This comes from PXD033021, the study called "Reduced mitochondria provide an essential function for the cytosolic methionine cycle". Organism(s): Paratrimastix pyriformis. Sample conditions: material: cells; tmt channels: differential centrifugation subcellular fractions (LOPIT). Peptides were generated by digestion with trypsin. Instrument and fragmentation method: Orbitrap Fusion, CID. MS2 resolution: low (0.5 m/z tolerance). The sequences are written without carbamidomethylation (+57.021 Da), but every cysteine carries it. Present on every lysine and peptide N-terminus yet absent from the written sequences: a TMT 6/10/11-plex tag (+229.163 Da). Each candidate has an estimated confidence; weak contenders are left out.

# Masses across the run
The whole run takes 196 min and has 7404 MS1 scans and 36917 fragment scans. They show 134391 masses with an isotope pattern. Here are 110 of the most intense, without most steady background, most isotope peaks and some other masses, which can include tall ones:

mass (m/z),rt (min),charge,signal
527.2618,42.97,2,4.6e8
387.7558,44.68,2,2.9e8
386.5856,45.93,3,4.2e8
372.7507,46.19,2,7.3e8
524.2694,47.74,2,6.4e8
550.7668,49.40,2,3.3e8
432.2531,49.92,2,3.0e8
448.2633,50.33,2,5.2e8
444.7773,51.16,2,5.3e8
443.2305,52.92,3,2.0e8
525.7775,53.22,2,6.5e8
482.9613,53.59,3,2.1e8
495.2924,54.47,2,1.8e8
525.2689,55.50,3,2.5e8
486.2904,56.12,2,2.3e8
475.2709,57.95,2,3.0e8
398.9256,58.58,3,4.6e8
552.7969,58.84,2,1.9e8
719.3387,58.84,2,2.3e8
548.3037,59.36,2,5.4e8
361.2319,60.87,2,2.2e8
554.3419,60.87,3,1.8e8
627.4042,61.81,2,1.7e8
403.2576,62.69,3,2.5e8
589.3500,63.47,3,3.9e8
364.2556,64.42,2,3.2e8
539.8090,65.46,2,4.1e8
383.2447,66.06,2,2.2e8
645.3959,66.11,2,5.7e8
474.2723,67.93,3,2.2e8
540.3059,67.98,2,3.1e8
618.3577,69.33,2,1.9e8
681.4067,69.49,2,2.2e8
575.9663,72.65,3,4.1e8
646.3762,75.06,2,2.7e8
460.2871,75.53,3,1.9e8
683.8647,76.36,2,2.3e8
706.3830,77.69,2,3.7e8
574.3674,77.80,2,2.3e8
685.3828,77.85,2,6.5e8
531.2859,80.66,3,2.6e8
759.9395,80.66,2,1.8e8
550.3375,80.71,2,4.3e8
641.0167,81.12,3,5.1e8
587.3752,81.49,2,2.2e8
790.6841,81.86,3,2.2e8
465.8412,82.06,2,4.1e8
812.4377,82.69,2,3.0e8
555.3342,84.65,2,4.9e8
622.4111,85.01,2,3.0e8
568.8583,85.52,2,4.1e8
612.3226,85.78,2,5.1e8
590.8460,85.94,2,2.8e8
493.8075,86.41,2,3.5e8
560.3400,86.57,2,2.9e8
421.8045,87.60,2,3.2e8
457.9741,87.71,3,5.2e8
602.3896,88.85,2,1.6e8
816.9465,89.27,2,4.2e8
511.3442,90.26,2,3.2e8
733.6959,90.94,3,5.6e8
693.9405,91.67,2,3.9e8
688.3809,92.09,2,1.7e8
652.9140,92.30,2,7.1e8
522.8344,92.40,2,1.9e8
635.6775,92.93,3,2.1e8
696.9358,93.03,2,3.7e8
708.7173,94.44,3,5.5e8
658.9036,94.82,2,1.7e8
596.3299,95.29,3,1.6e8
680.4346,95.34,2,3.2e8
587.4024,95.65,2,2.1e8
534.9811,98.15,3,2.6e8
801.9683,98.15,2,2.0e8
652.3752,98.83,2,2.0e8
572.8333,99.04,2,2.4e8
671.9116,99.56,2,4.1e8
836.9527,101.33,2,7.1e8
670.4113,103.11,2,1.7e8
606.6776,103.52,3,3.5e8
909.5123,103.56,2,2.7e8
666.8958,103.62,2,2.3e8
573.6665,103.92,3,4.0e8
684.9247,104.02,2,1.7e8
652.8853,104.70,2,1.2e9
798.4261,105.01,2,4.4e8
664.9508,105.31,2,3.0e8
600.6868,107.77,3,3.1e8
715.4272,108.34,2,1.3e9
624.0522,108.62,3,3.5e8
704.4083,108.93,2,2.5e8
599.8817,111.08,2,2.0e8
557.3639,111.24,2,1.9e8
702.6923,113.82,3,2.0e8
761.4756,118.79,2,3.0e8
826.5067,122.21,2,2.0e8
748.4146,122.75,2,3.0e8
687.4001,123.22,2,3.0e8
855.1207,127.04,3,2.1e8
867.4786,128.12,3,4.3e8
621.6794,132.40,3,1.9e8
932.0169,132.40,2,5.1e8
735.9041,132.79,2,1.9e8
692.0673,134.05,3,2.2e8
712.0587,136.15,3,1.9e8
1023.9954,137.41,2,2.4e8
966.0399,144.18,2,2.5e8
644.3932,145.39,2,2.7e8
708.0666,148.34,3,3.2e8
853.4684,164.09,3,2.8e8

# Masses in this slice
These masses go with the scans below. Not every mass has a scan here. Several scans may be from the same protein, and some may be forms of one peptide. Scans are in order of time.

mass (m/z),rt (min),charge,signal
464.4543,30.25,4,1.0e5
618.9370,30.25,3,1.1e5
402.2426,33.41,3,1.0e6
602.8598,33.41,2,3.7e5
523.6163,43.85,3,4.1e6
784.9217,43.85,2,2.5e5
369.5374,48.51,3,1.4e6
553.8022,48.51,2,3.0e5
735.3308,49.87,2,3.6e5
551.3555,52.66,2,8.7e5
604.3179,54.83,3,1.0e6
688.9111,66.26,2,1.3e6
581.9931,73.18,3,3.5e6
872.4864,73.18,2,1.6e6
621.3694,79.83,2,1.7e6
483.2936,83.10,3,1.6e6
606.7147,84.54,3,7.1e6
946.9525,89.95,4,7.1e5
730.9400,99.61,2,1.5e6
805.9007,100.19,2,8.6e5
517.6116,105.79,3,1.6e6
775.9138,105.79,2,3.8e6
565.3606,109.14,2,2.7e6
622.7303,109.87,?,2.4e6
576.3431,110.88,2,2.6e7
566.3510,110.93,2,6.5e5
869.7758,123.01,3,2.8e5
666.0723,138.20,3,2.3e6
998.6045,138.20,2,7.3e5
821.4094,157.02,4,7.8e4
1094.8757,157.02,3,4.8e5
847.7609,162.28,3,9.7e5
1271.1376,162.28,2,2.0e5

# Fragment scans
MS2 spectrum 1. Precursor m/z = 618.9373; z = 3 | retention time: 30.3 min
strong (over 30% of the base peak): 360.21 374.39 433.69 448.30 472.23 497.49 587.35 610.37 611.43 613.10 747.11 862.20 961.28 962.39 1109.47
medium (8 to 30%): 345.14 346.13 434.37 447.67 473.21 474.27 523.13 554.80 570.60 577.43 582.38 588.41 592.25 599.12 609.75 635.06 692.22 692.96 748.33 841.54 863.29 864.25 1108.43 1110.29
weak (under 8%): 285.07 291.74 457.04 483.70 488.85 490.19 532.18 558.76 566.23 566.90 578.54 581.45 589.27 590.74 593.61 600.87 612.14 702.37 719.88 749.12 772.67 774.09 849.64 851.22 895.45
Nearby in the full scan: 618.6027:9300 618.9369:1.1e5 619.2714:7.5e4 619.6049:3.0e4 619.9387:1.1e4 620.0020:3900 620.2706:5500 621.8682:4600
Fragment ions:
| m/z | ion |
|---|---|
| 472.23 | y3 |
| 587.35 | y4 |
| 702.37 | y5 |
| 862.20 | y6 |
| 961.28 | y7 |
| 1108.43 | y8 |
| 554.80 | y8++ |
| 345.14 | b1 |
| 610.37 | b3 |
| 374.39 | b4++ |
| 447.67 | b5++ |
| 497.49 | b6++ |
| 577.43 | b7++ |
| 635.06 | b8++ |
| 592.25 | b3-H2O |
| 582.38 | a3 |
| 692.22 | b9++ or y10++ |
| 613.10 | p-H2O+++ |
| 588.41 | y4 isotope |
| 611.43 | b3 isotope |
| 863.29 | y6 isotope |
Best candidate: DQHHFVCDDCHR, 0.99

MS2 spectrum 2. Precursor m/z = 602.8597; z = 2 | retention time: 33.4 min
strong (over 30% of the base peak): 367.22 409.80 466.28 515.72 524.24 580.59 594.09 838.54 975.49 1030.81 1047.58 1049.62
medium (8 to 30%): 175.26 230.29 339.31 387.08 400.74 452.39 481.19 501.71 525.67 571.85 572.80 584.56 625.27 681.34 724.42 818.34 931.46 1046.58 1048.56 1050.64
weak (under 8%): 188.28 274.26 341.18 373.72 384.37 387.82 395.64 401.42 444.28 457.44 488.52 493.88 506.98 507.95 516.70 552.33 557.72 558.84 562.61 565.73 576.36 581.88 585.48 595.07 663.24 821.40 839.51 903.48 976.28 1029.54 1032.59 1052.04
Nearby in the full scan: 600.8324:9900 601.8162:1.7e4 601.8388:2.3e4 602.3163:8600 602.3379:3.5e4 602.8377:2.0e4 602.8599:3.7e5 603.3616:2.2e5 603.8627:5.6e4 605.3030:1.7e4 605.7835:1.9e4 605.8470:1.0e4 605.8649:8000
Fragment ions:
| m/z | ion |
|---|---|
| 175.26 | y1 |
| 274.26 | y2 |
| 387.08 | y3 |
| 524.24 | y4 |
| 625.27 | y5 |
| 724.42 | y6 |
| 838.54 | y7 |
| 367.22 | b1 |
| 481.19 | b2 |
| 580.59 | b3 |
| 681.34 | b4 |
| 818.34 | b5 |
| 409.80 | b5++ |
| 931.46 | b6 |
| 466.28 | b6++ |
| 1030.81 | b7 |
| 515.72 | b7++ |
| 821.40 | y7-NH3 |
| 663.24 | b4-H2O |
| 339.31 | a1 |
| 552.33 | a3 |
| 903.48 | a6 |
| 594.09 | p-H2O++ |
| 839.51 | y7 isotope |
Best candidate: HNVTHLVR, 0.99

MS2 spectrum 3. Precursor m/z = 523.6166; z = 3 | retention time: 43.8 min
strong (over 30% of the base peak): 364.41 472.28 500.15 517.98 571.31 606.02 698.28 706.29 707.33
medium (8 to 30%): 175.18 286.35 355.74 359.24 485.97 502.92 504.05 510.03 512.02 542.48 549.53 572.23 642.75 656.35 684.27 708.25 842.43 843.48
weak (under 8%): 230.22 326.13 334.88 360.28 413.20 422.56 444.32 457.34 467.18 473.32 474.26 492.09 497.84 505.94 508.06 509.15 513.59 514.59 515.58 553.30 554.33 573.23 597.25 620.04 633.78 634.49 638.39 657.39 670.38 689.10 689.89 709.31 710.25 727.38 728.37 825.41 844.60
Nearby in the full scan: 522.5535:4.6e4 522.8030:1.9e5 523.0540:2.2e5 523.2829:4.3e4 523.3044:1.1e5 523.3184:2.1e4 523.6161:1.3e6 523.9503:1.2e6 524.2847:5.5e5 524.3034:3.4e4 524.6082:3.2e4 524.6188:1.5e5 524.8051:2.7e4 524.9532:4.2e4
Fragment ions:
| m/z | ion |
|---|---|
| 175.18 | y1 |
| 571.31 | y5 |
| 286.35 | y5++ |
| 364.41 | y6++ |
| 549.53 | y10++ |
| 606.02 | y11++ |
| 359.24 | b1 |
| 472.28 | b2 |
| 656.35 | b4 |
| 500.15 | b7++ |
| 698.28 | b11++ |
| 553.30 | y5-H2O |
| 638.39 | b4-H2O |
| 444.32 | a2 |
| 842.43 | y7 or b6 |
| 517.98 | p-H2O+++ |
| 473.32 | b2 isotope |
| 572.23 | y5 isotope |
| 657.39 | b4 isotope |
Best candidate: ELPSADRPNGQR, 0.99

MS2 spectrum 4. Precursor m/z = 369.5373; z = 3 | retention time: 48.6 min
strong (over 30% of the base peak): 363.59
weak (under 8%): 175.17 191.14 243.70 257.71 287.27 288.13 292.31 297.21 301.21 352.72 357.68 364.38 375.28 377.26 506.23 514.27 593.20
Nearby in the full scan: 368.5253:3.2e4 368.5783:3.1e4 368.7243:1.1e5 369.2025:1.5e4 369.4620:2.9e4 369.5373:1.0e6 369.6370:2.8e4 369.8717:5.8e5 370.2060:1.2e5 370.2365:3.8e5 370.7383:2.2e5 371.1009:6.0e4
Fragment ions:
| m/z | ion |
|---|---|
| 175.17 | y1 |
| 375.28 | y3 |
| 506.23 | y4 |
| 593.20 | y5 |
| 377.26 | b1 |
| 514.27 | b2 |
| 257.71 | b2++ |
| 301.21 | b3++ |
| 363.59 | p-H2O+++ |
Best candidate: FHSMTVR, 0.99

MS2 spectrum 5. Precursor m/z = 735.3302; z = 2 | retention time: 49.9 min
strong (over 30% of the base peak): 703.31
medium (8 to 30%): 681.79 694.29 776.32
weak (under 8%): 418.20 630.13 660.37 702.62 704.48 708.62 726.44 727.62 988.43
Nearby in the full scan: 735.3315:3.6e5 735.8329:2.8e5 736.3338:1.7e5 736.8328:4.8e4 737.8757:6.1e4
Fragment ions:
| m/z | ion |
|---|---|
| 418.20 | y3 |
| 694.29 | y5 |
| 776.32 | b5 |
| 726.44 | p-H2O++ |
Best candidate: GTWSDM(+15.99)ENER, 0.60

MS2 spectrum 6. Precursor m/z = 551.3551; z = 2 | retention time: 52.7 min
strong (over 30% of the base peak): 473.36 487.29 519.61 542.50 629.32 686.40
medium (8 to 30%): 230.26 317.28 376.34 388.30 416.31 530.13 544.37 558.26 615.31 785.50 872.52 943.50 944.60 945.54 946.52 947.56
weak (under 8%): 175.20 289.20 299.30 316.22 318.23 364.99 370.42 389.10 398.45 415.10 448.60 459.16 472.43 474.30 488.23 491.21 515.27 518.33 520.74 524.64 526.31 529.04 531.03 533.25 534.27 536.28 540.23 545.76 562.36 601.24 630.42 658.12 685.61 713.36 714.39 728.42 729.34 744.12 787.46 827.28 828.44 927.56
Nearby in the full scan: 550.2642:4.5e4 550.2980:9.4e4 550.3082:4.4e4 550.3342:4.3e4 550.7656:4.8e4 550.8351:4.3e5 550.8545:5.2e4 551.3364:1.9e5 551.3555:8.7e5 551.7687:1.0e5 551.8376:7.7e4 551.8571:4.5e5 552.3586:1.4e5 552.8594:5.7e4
Fragment ions:
| m/z | ion |
|---|---|
| 376.34 | y1 |
| 473.36 | y2 |
| 544.37 | y3 |
| 615.31 | y4 |
| 686.40 | y5 |
| 785.50 | y6 |
| 317.28 | b1 |
| 416.31 | b2 |
| 487.29 | b3 |
| 558.26 | b4 |
| 629.32 | b5 |
| 526.31 | y3-H2O |
| 289.20 | a1 |
| 388.30 | a2 |
| 542.50 | p-H2O++ |
| 474.30 | y2 isotope |
| 488.23 | b3 isotope |
| 630.42 | b5 isotope |
Best candidate: SVAAAPK, 0.99

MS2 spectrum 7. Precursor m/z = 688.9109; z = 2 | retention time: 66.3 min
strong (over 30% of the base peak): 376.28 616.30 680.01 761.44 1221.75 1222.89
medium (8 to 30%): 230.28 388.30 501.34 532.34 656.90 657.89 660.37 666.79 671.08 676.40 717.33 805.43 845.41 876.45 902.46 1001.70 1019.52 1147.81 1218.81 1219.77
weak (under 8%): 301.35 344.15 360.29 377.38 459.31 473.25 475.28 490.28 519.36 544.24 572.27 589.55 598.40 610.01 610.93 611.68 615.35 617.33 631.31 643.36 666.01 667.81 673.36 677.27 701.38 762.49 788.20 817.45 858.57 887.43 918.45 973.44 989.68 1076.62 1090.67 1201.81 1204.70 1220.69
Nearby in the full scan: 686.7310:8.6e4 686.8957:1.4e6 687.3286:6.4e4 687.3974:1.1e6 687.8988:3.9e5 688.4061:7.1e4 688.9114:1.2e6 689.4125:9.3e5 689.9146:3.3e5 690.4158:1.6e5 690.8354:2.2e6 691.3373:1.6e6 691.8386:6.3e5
Fragment ions: no ion series assigned
Best candidate: no confident match

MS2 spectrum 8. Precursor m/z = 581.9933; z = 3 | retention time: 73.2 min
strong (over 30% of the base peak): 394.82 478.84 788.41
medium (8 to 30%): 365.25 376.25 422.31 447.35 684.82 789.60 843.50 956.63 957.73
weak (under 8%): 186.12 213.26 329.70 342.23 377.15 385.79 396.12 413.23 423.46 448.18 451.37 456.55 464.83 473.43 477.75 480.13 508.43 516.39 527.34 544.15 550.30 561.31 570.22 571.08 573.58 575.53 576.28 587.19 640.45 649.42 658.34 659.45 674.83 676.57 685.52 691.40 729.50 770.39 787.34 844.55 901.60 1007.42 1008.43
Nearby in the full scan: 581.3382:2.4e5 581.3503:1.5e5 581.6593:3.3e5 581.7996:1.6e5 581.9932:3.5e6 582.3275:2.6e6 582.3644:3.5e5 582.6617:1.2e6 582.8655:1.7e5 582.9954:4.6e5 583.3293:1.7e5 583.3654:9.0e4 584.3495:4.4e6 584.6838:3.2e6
Fragment ions:
| m/z | ion |
|---|---|
| 376.25 | y1 |
| 447.35 | y2 |
| 691.40 | y4 |
| 788.41 | y5 |
| 394.82 | y5++ |
| 451.37 | y6++ |
| 508.43 | y7++ |
| 658.34 | b5 |
| 729.50 | b6 |
| 365.25 | b6++ |
| 843.50 | b7 |
| 422.31 | b7++ |
| 956.63 | b8 |
| 478.84 | b8++ |
| 649.42 | b11++ |
| 684.82 | b12++ |
| 770.39 | y5-H2O |
| 413.23 | b7-H2O++ |
| 377.15 | y1 isotope |
| 448.18 | y2 isotope |
| 659.45 | b5 isotope |
| 789.60 | y5 isotope |
| 844.55 | b7 isotope |
| 957.73 | b8 isotope |
Best candidate: TNAAAANLPDEAK, 0.99

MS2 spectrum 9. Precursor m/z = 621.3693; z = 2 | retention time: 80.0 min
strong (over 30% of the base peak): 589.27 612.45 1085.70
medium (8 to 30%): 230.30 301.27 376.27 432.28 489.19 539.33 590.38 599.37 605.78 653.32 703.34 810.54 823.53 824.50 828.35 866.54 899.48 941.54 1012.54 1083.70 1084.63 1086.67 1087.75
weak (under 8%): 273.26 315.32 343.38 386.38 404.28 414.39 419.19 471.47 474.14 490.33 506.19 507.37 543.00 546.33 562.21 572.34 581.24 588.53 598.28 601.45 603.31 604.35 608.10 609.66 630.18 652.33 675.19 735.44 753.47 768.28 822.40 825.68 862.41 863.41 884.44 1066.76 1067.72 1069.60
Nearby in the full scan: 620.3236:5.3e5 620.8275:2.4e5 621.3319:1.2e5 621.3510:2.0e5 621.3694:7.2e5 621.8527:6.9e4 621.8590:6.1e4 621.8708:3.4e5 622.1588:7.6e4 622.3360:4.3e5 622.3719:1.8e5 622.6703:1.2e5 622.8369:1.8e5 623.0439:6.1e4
Fragment ions:
| m/z | ion |
|---|---|
| 376.27 | y1 |
| 507.37 | y2 |
| 828.35 | y5 |
| 941.54 | y6 |
| 301.27 | b1 |
| 414.39 | b2 |
| 735.44 | b5 |
| 866.54 | b6 |
| 489.19 | y2-H2O |
| 753.47 | y4-H2O |
| 810.54 | y5-H2O |
| 273.26 | a1 |
| 612.45 | p-H2O++ |
Best candidate: AIGYTMK, 0.90

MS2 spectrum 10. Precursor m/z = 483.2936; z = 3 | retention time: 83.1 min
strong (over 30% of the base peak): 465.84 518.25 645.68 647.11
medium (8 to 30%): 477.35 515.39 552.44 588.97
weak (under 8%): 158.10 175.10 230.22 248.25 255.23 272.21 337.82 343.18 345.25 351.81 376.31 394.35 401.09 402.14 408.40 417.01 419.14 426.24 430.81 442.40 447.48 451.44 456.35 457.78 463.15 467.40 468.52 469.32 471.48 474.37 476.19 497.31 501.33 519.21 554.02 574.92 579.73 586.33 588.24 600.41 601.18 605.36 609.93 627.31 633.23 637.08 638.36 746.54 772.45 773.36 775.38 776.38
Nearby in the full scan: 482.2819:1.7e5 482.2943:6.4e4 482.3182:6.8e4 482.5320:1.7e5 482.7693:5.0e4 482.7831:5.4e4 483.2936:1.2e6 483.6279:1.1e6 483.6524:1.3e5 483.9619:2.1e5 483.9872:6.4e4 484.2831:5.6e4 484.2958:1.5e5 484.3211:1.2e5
Fragment ions:
| m/z | ion |
|---|---|
| 175.10 | y1 |
| 419.14 | y3 |
| 518.25 | y4 |
| 552.44 | y7++ |
| 345.25 | b1 |
| 351.81 | b2++ |
| 408.40 | b3++ |
| 465.84 | b4++ |
| 515.39 | b5++ |
| 588.97 | b6++ |
| 255.23 | y2-NH3 |
| 477.35 | p-H2O+++ |
| 519.21 | y4 isotope |
Best candidate: DKIDVFPR, 0.99

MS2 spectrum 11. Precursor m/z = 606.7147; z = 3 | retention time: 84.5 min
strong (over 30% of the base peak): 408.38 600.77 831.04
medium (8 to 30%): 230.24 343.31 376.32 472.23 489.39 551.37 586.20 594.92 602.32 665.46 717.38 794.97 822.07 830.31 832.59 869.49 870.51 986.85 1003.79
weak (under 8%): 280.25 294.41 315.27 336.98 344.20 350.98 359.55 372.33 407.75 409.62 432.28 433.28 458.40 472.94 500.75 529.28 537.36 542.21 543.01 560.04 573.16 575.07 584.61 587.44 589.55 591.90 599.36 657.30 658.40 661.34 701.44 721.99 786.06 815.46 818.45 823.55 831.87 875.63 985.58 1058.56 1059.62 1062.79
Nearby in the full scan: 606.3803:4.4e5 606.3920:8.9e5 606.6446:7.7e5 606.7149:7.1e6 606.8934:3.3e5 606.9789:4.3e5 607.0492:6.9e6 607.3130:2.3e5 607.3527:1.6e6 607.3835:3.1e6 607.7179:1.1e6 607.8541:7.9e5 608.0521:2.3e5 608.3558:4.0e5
Fragment ions:
| m/z | ion |
|---|---|
| 376.32 | y1 |
| 489.39 | y2 |
| 602.32 | y3 |
| 717.38 | y4 |
| 818.45 | y5 |
| 875.63 | y6 |
| 1003.79 | y7 |
| 560.04 | y8++ |
| 815.46 | b3 |
| 408.38 | b3++ |
| 665.46 | b8++ |
| 721.99 | b9++ |
| 472.23 | b4++ or y2-NH3 |
| 600.77 | p-H2O+++ |
Best candidate: KLDQGTDILK, 0.99

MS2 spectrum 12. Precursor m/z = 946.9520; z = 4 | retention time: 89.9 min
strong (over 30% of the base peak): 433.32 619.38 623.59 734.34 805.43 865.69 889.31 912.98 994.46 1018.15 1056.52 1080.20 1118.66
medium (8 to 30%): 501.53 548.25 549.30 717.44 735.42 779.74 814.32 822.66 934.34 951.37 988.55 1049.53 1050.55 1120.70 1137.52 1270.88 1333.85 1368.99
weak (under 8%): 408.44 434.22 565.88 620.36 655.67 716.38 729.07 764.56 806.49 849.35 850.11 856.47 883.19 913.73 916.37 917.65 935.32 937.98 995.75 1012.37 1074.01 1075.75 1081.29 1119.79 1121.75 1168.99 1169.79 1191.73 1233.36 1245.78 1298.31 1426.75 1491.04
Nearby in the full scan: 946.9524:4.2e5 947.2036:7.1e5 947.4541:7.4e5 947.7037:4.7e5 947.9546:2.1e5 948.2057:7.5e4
Fragment ions:
| m/z | ion |
|---|---|
| 433.32 | y2 |
| 548.25 | y3 |
| 619.38 | y4 |
| 734.34 | y5 |
| 805.43 | y6 |
| 934.34 | y7 |
| 1049.53 | y8 |
| 1191.73 | y10 |
| 1080.20 | y19++ |
| 1270.88 | y23++ |
| 408.44 | b3++ |
| 501.53 | b5++ |
| 565.88 | b6++ |
| 1245.78 | b7 |
| 623.59 | b7++ |
| 729.07 | b9++ |
| 764.56 | b10++ |
| 1018.15 | b15++ |
| 1075.75 | b16++ |
| 779.74 | b18+++ |
| 1233.36 | b19++ |
| 822.66 | b19+++ |
| 865.69 | b20+++ |
| 889.31 | b21+++ |
| 1368.99 | b22++ |
| 912.98 | b22+++ |
| 951.37 | b23+++ |
| 994.46 | b24+++ |
| 1056.52 | b26+++ |
| 1137.52 | b29+++ |
| 716.38 | y5-H2O |
| 717.44 | b16+++ or y5-NH3 |
| 1120.70 | y9 or y20-H2O++ |
| 434.22 | y2 isotope |
| 549.30 | y3 isotope |
| 620.36 | y4 isotope |
| 735.42 | y5 isotope |
| 806.49 | y6 isotope |
| 935.32 | y7 isotope |
| 1050.55 | y8 isotope |
Best candidate: LKDADEDPNAVAHEADADEEAADEADADGK, 0.99

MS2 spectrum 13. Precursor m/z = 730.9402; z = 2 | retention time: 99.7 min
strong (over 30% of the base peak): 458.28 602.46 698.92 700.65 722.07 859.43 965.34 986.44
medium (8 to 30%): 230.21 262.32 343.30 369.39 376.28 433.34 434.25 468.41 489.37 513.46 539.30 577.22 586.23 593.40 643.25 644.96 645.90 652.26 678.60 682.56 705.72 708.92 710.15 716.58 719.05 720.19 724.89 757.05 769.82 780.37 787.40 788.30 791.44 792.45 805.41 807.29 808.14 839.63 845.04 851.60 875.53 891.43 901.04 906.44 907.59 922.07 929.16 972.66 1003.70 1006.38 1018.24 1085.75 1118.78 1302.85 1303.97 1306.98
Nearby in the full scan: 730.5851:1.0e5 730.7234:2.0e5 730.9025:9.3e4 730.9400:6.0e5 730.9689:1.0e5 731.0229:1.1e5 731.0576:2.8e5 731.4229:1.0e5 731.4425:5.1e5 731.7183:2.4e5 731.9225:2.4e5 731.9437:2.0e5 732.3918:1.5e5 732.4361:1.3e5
Relative to scan 11, this peptide measures about 357.26 Da lighter. The peaks in common include scan 11's y1, y2, y3, y6 and y7. Shifted by that mass: that scan's b3 to 458.28 (b2 here).
Fragment ions:
| m/z | ion |
|---|---|
| 376.28 | y1 |
| 489.37 | y2 |
| 602.46 | y3 |
| 875.53 | y6 |
| 1003.70 | y7 |
| 343.30 | b1 |
| 458.28 | b2 |
| 586.23 | b3 |
| 643.25 | b4 |
| 859.43 | b6 |
| 972.66 | b7 |
| 1085.75 | b8 |
| 722.07 | p-H2O++ |
Best candidate: LDQGTDILK, 0.99

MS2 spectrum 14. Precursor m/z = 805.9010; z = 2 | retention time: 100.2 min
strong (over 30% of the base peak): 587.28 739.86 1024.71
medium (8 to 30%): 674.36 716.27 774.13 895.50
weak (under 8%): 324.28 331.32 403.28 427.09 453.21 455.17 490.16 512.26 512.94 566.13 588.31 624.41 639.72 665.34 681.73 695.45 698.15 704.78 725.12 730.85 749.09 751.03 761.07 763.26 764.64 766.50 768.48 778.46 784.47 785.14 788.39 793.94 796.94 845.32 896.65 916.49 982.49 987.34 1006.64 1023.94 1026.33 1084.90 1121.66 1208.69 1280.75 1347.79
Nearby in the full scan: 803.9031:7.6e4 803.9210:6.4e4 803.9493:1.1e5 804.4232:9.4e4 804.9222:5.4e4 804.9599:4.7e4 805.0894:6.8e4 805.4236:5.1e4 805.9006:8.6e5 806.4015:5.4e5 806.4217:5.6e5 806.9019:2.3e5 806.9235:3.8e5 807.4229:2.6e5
Fragment ions:
| m/z | ion |
|---|---|
| 587.28 | y6 |
| 716.27 | y7 |
| 845.32 | y8 |
| 916.49 | y9 |
| 987.34 | y10 |
| 1280.75 | y13 |
| 331.32 | b1 |
| 624.41 | b4 |
| 695.45 | b5 |
| 766.50 | b6 |
| 895.50 | b7 |
| 1024.71 | b8 |
| 1347.79 | b11 |
| 796.94 | p-H2O++ |
| 588.31 | y6 isotope |
| 896.65 | b7 isotope |
Best candidate: TPPVAAEEPPEMGG, 0.99

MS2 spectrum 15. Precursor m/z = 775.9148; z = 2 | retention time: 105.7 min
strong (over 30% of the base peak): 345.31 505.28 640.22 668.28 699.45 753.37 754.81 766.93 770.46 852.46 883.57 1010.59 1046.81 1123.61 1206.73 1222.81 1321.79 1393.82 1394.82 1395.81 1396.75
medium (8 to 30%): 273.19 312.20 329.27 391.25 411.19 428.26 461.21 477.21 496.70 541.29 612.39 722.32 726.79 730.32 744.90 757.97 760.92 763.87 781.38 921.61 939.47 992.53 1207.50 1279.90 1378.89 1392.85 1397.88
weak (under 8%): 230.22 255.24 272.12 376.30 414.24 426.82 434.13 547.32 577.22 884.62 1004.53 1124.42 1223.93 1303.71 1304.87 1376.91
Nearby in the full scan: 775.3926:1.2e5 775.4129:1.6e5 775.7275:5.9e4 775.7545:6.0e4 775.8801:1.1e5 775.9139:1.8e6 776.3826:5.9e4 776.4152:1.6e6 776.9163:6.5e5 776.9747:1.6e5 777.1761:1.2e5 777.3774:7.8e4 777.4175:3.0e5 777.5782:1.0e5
Fragment ions:
| m/z | ion |
|---|---|
| 272.12 | y2 |
| 329.27 | y3 |
| 428.26 | y4 |
| 541.29 | y5 |
| 612.39 | y6 |
| 699.45 | y7 |
| 770.46 | y8 |
| 883.57 | y9 |
| 1046.81 | y10 |
| 1206.73 | y11 |
| 345.31 | b1 |
| 505.28 | b2 |
| 668.28 | b3 |
| 781.38 | b4 |
| 852.46 | b5 |
| 939.47 | b6 |
| 1010.59 | b7 |
| 1123.61 | b8 |
| 1222.81 | b9 |
| 1376.91 | b11 |
| 255.24 | y2-NH3 |
| 312.20 | y3-NH3 |
| 411.19 | y4-NH3 |
| 992.53 | b7-H2O |
| 477.21 | a2 |
| 640.22 | a3 |
| 766.93 | p-H2O++ |
| 884.62 | y9 isotope |
| 1124.42 | b8 isotope |
| 1223.93 | b9 isotope |
Best candidate: DCYLASALVGPR, 0.99

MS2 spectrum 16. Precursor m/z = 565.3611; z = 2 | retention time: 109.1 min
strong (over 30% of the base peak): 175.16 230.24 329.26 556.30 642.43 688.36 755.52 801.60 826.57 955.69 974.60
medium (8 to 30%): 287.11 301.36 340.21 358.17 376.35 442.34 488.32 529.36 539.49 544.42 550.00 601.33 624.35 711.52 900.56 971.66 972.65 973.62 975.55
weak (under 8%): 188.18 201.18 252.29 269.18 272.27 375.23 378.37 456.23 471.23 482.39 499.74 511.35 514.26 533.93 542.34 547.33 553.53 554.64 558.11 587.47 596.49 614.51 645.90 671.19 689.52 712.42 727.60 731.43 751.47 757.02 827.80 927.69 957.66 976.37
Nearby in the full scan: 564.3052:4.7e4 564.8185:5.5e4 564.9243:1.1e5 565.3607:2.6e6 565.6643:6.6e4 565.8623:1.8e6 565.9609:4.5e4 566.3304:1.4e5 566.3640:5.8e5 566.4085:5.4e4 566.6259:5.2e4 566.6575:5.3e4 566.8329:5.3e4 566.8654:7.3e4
Fragment ions:
| m/z | ion |
|---|---|
| 175.16 | y1 |
| 375.23 | y3 |
| 488.32 | y4 |
| 601.33 | y5 |
| 688.36 | y6 |
| 801.60 | y7 |
| 329.26 | b1 |
| 442.34 | b2 |
| 529.36 | b3 |
| 642.43 | b4 |
| 755.52 | b5 |
| 826.57 | b6 |
| 955.69 | b7 |
| 287.11 | y2-NH3 |
| 358.17 | y3-NH3 |
| 471.23 | y4-NH3 |
| 511.35 | b3-H2O |
| 624.35 | b4-H2O |
| 301.36 | y5++ or a1 |
| 556.30 | p-H2O++ |
| 689.52 | y6 isotope |
Best candidate: VLSLIAER, 0.99

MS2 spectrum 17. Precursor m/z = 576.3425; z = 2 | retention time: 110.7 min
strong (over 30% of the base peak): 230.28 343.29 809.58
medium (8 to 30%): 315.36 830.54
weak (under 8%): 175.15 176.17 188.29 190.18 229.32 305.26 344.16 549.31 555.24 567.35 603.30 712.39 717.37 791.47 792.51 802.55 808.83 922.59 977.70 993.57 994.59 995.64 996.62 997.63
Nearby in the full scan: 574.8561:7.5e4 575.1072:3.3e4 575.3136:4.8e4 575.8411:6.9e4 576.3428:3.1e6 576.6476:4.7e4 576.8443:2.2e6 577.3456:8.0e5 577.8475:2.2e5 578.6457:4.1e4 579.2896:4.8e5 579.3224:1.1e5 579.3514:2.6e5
Fragment ions:
| m/z | ion |
|---|---|
| 175.15 | y1 |
| 809.58 | y7 |
| 343.29 | b1 |
| 717.37 | b5 |
| 830.54 | b6 |
| 977.70 | b7 |
| 305.26 | y2-NH3 |
| 315.36 | a1 |
| 567.35 | p-H2O++ |
Best candidate: IPYGGLFR, 0.99

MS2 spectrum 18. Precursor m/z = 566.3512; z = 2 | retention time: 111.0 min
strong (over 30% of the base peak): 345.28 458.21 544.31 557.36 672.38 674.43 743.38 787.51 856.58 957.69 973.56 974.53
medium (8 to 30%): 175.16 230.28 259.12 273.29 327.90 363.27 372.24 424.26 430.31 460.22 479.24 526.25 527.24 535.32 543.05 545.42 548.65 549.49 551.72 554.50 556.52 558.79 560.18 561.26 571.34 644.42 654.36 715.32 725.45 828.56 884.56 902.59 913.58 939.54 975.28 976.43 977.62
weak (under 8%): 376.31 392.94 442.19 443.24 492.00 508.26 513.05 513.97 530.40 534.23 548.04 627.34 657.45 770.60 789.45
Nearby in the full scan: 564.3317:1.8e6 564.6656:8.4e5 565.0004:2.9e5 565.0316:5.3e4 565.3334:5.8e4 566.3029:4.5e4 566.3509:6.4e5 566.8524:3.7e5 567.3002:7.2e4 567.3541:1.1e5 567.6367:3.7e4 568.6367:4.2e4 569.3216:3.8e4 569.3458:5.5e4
Fragment ions:
| m/z | ion |
|---|---|
| 175.16 | y1 |
| 460.22 | y4 |
| 561.26 | y5 |
| 674.43 | y6 |
| 787.51 | y7 |
| 345.28 | b1 |
| 458.21 | b2 |
| 571.34 | b3 |
| 672.38 | b4 |
| 743.38 | b5 |
| 856.58 | b6 |
| 957.69 | b7 |
| 259.12 | y2-NH3 |
| 372.24 | y3-NH3 |
| 442.19 | y4-H2O |
| 657.45 | y6-NH3 |
| 770.60 | y7-NH3 |
| 654.36 | b4-H2O |
| 725.45 | b5-H2O |
| 939.54 | b7-H2O |
| 430.31 | a2 |
| 557.36 | p-H2O++ |
Best candidate: DILTALTR, 0.99

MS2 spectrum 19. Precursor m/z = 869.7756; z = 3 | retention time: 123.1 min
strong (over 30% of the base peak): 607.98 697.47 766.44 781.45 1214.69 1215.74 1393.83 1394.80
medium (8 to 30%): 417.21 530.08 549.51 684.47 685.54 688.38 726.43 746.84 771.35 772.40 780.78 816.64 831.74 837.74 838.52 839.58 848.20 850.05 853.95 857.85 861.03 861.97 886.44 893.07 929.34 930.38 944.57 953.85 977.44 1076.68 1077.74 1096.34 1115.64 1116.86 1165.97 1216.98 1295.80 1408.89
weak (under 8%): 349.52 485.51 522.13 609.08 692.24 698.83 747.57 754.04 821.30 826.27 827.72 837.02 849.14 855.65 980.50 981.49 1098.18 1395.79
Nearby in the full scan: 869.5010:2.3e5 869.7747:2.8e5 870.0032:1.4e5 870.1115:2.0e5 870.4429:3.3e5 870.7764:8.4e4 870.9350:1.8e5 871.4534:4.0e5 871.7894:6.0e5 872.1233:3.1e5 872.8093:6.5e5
Fragment ions:
| m/z | ion |
|---|---|
| 417.21 | y3 |
| 684.47 | y6 |
| 1076.68 | y10 |
| 1393.83 | y13 |
| 697.47 | y13++ |
| 746.84 | y14++ |
| 726.43 | b5 |
| 886.44 | b6 |
| 1115.64 | b8 |
| 1214.69 | b9 |
| 607.98 | b9++ |
| 766.44 | b12++ |
| 1096.34 | b19++ |
| 855.65 | y8-NH3 |
| 688.38 | y13-H2O++ |
| 685.54 | y6 isotope |
| 1215.74 | b9 isotope |
| 1394.80 | y13 isotope |
Best candidate: ADNPVCTQVPGYFGTSPAVELR, 0.99

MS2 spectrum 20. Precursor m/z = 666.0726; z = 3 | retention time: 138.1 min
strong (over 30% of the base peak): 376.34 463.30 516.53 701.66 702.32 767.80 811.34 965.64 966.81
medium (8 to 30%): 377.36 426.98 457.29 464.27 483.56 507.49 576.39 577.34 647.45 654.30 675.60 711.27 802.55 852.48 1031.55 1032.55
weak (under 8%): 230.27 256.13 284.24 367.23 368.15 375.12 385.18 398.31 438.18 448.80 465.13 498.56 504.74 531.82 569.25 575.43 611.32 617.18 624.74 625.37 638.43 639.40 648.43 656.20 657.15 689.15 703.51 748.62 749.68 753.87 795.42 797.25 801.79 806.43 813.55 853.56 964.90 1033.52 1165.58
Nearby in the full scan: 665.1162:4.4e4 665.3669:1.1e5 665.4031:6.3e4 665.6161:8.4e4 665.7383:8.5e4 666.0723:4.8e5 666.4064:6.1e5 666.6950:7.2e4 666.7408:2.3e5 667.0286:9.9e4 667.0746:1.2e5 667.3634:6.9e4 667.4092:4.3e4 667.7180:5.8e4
Fragment ions:
| m/z | ion |
|---|---|
| 376.34 | y1 |
| 463.30 | y2 |
| 576.39 | y3 |
| 647.45 | y4 |
| 748.62 | y5 |
| 1031.55 | y7 |
| 516.53 | y7++ |
| 457.29 | b2 |
| 795.42 | b5 |
| 852.48 | b6 |
| 426.98 | b6++ |
| 965.64 | b7 |
| 483.56 | b7++ |
| 531.82 | b8++ |
| 675.60 | b10++ |
| 711.27 | b11++ |
| 767.80 | b12++ |
| 811.34 | b13++ |
| 507.49 | y7-H2O++ |
| 377.36 | y1 isotope |
| 464.27 | y2 isotope |
| 577.34 | y3 isotope |
| 648.43 | y4 isotope |
| 749.68 | y5 isotope |
| 853.56 | b6 isotope |
| 1032.55 | y7 isotope |
Best candidate: QVPLQGLPWTAISK, 0.99

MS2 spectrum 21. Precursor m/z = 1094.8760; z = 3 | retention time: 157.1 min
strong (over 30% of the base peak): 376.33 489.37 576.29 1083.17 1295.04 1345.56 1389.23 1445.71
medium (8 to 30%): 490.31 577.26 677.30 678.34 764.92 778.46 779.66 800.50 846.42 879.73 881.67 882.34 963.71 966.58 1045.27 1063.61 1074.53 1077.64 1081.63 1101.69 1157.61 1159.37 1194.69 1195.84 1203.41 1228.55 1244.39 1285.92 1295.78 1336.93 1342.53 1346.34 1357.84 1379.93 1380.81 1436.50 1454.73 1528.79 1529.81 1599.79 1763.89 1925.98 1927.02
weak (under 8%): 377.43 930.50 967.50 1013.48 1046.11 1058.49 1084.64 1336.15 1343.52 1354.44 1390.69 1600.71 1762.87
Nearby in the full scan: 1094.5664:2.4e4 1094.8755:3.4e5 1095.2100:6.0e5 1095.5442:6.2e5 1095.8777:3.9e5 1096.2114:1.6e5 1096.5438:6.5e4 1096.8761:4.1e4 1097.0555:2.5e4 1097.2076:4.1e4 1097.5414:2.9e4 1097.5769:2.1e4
Fragment ions:
| m/z | ion |
|---|---|
| 376.33 | y1 |
| 489.37 | y2 |
| 576.29 | y3 |
| 778.46 | y5 |
| 966.58 | y7 |
| 1081.63 | y8 |
| 1194.69 | y9 |
| 1357.84 | y10 |
| 846.42 | b6 |
| 1058.49 | b8 |
| 1157.61 | b9 |
| 1228.55 | b10 |
| 1342.53 | b12 |
| 1528.79 | b13 |
| 764.92 | b13++ |
| 1599.79 | b14 |
| 800.50 | b14++ |
| 1762.87 | b15 |
| 882.34 | b15++ |
| 1925.98 | b16 |
| 963.71 | b16++ |
| 1045.27 | b17++ |
| 1101.69 | b18++ |
| 1159.37 | b19++ |
| 1354.44 | b23++ |
| 1063.61 | y17++ or y8-H2O |
| 377.43 | y1 isotope |
| 490.31 | y2 isotope |
| 577.26 | y3 isotope |
| 779.66 | y5 isotope |
| 967.50 | y7 isotope |
| 1195.84 | y9 isotope |
| 1343.52 | b12 isotope |
| 1529.81 | b13 isotope |
| 1600.71 | b14 isotope |
| 1927.02 | b16 isotope |
Best candidate: LSGEDDPDVAGGWAYYYIDSTTTSLK, 0.99

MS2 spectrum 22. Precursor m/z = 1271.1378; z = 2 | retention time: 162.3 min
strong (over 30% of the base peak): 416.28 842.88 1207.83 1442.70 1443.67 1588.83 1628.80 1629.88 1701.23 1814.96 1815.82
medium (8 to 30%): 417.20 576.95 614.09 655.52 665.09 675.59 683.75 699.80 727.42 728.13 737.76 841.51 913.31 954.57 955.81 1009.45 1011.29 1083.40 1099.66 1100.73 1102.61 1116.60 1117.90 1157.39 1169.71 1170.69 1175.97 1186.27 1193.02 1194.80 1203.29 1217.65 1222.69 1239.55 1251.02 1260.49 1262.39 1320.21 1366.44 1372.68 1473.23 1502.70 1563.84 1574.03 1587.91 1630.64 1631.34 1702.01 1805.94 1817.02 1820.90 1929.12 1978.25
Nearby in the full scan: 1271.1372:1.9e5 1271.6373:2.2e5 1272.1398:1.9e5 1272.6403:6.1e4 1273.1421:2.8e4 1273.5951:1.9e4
Fragment ions:
| m/z | ion |
|---|---|
| 841.51 | y6 |
| 954.57 | y7 |
| 1169.71 | y10 |
| 1442.70 | y12 |
| 1628.80 | y14 |
| 1814.96 | y15 |
| 416.28 | b2 |
| 727.42 | b5 |
| 1099.66 | b8 |
| 1372.68 | b10 |
| 1587.91 | b13 |
| 1262.39 | p-H2O++ |
| 417.20 | b2 isotope |
| 1170.69 | y10 isotope |
| 1443.67 | y12 isotope |
| 1815.82 | y15 isotope |
Best candidate: ADPTLWGECLSGALYLQDFR, 0.90

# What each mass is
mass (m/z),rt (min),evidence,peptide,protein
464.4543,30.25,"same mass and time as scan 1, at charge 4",DQHHFVCDDCHR,Arsenite methyltransferase (A0ABQ8UL97)
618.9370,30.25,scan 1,DQHHFVCDDCHR,Arsenite methyltransferase (A0ABQ8UL97)
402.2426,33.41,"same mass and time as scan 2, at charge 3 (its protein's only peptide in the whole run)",HNVTHLVR,Uncharacterized protein (A0ABQ8UM56) (rests on one peptide)
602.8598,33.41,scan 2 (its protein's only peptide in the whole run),HNVTHLVR,Uncharacterized protein (A0ABQ8UM56) (rests on one peptide)
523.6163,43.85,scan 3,ELPSADRPNGQR,Vesicle transport v-snare protein (A0ABQ8UFC2)
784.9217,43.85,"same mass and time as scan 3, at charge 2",ELPSADRPNGQR,Vesicle transport v-snare protein (A0ABQ8UFC2)
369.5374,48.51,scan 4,FHSMTVR,Arsenite methyltransferase (A0ABQ8UL97)
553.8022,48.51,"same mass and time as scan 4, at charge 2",FHSMTVR,Arsenite methyltransferase (A0ABQ8UL97)
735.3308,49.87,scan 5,GTWSDM(+15.99)ENER (uncertain),"Myb-like domain-containing protein (A0ABQ8U989), if the peptide is right"
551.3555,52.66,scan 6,SVAAAPK,Myb-like domain-containing protein (A0ABQ8U989)
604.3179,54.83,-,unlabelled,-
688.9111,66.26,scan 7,unlabelled,-
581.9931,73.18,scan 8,TNAAAANLPDEAK,Vesicle transport v-snare protein (A0ABQ8UFC2)
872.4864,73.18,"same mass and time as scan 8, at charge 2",TNAAAANLPDEAK,Vesicle transport v-snare protein (A0ABQ8UFC2)
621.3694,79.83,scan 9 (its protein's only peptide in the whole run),AIGYTMK,ADPribosylglycohydrolase superfamily protein (A0ABQ8UP89) (rests on one peptide)
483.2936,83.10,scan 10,DKIDVFPR,Myb-like domain-containing protein (A0ABQ8U989)
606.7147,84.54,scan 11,KLDQGTDILK,Vesicle transport v-snare protein (A0ABQ8UFC2)
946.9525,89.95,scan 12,LKDADEDPNAVAHEADADEEAADEADADGK,Myb-like domain-containing protein (A0ABQ8U989)
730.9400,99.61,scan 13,LDQGTDILK,Vesicle transport v-snare protein (A0ABQ8UFC2)
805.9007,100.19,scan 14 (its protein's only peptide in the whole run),TPPVAAEEPPEMGG,UPF0528 protein (A0ABQ8UP72) (rests on one peptide)
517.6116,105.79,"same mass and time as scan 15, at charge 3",DCYLASALVGPR,Arsenite methyltransferase (A0ABQ8UL97)
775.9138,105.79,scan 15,DCYLASALVGPR,Arsenite methyltransferase (A0ABQ8UL97)
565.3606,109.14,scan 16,VLSLIAER,Arsenite methyltransferase (A0ABQ8UL97)
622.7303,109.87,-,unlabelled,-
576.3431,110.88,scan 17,IPYGGLFR,3-oxo-5-alpha-steroid 4-dehydrogenase (A0ABQ8UIW7)
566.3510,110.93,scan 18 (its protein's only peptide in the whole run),DILTALTR,Magnesium and cobalt transport protein CorA (A0ABQ8UYZ5) (rests on one peptide)
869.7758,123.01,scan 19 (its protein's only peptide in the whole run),ADNPVCTQVPGYFGTSPAVELR,4-alpha-glucanotransferase (A0ABQ8UQA7) (rests on one peptide)
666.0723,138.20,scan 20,QVPLQGLPWTAISK,Myb-like domain-containing protein (A0ABQ8U989)
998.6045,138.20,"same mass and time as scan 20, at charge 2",QVPLQGLPWTAISK,Myb-like domain-containing protein (A0ABQ8U989)
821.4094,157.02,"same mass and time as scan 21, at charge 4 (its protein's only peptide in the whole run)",LSGEDDPDVAGGWAYYYIDSTTTSLK,Deoxyribonuclease II family protein (A0ABQ8UXV4) (rests on one peptide)
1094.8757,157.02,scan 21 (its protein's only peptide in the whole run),LSGEDDPDVAGGWAYYYIDSTTTSLK,Deoxyribonuclease II family protein (A0ABQ8UXV4) (rests on one peptide)
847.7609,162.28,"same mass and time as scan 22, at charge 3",ADPTLWGECLSGALYLQDFR,Arsenite methyltransferase (A0ABQ8UL97)
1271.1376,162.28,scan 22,ADPTLWGECLSGALYLQDFR,Arsenite methyltransferase (A0ABQ8UL97)

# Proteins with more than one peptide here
- Scans 1, 4, 15, 16 and 22: 5 peptides of Arsenite methyltransferase (PAPYR_6075, A0ABQ8UL97). These scans cover residues 84-95, 202-221, 256-262, 482-493 and 625-632 of its 724 residues.
- Scans 3, 8, 11 and 13: 4 peptides of Vesicle transport v-snare protein (PAPYR_6499, A0ABQ8UFC2). These scans cover residues 59-70, 86-98 and 130-139 of its 263 residues.
- Scans 6, 10, 12 and 20: 4 peptides of Myb-like domain-containing protein (PAPYR_9068, A0ABQ8U989). These scans cover residues 137-144, 182-195, 359-388 and 529-535 of its 704 residues. Scan 5 may belong here too.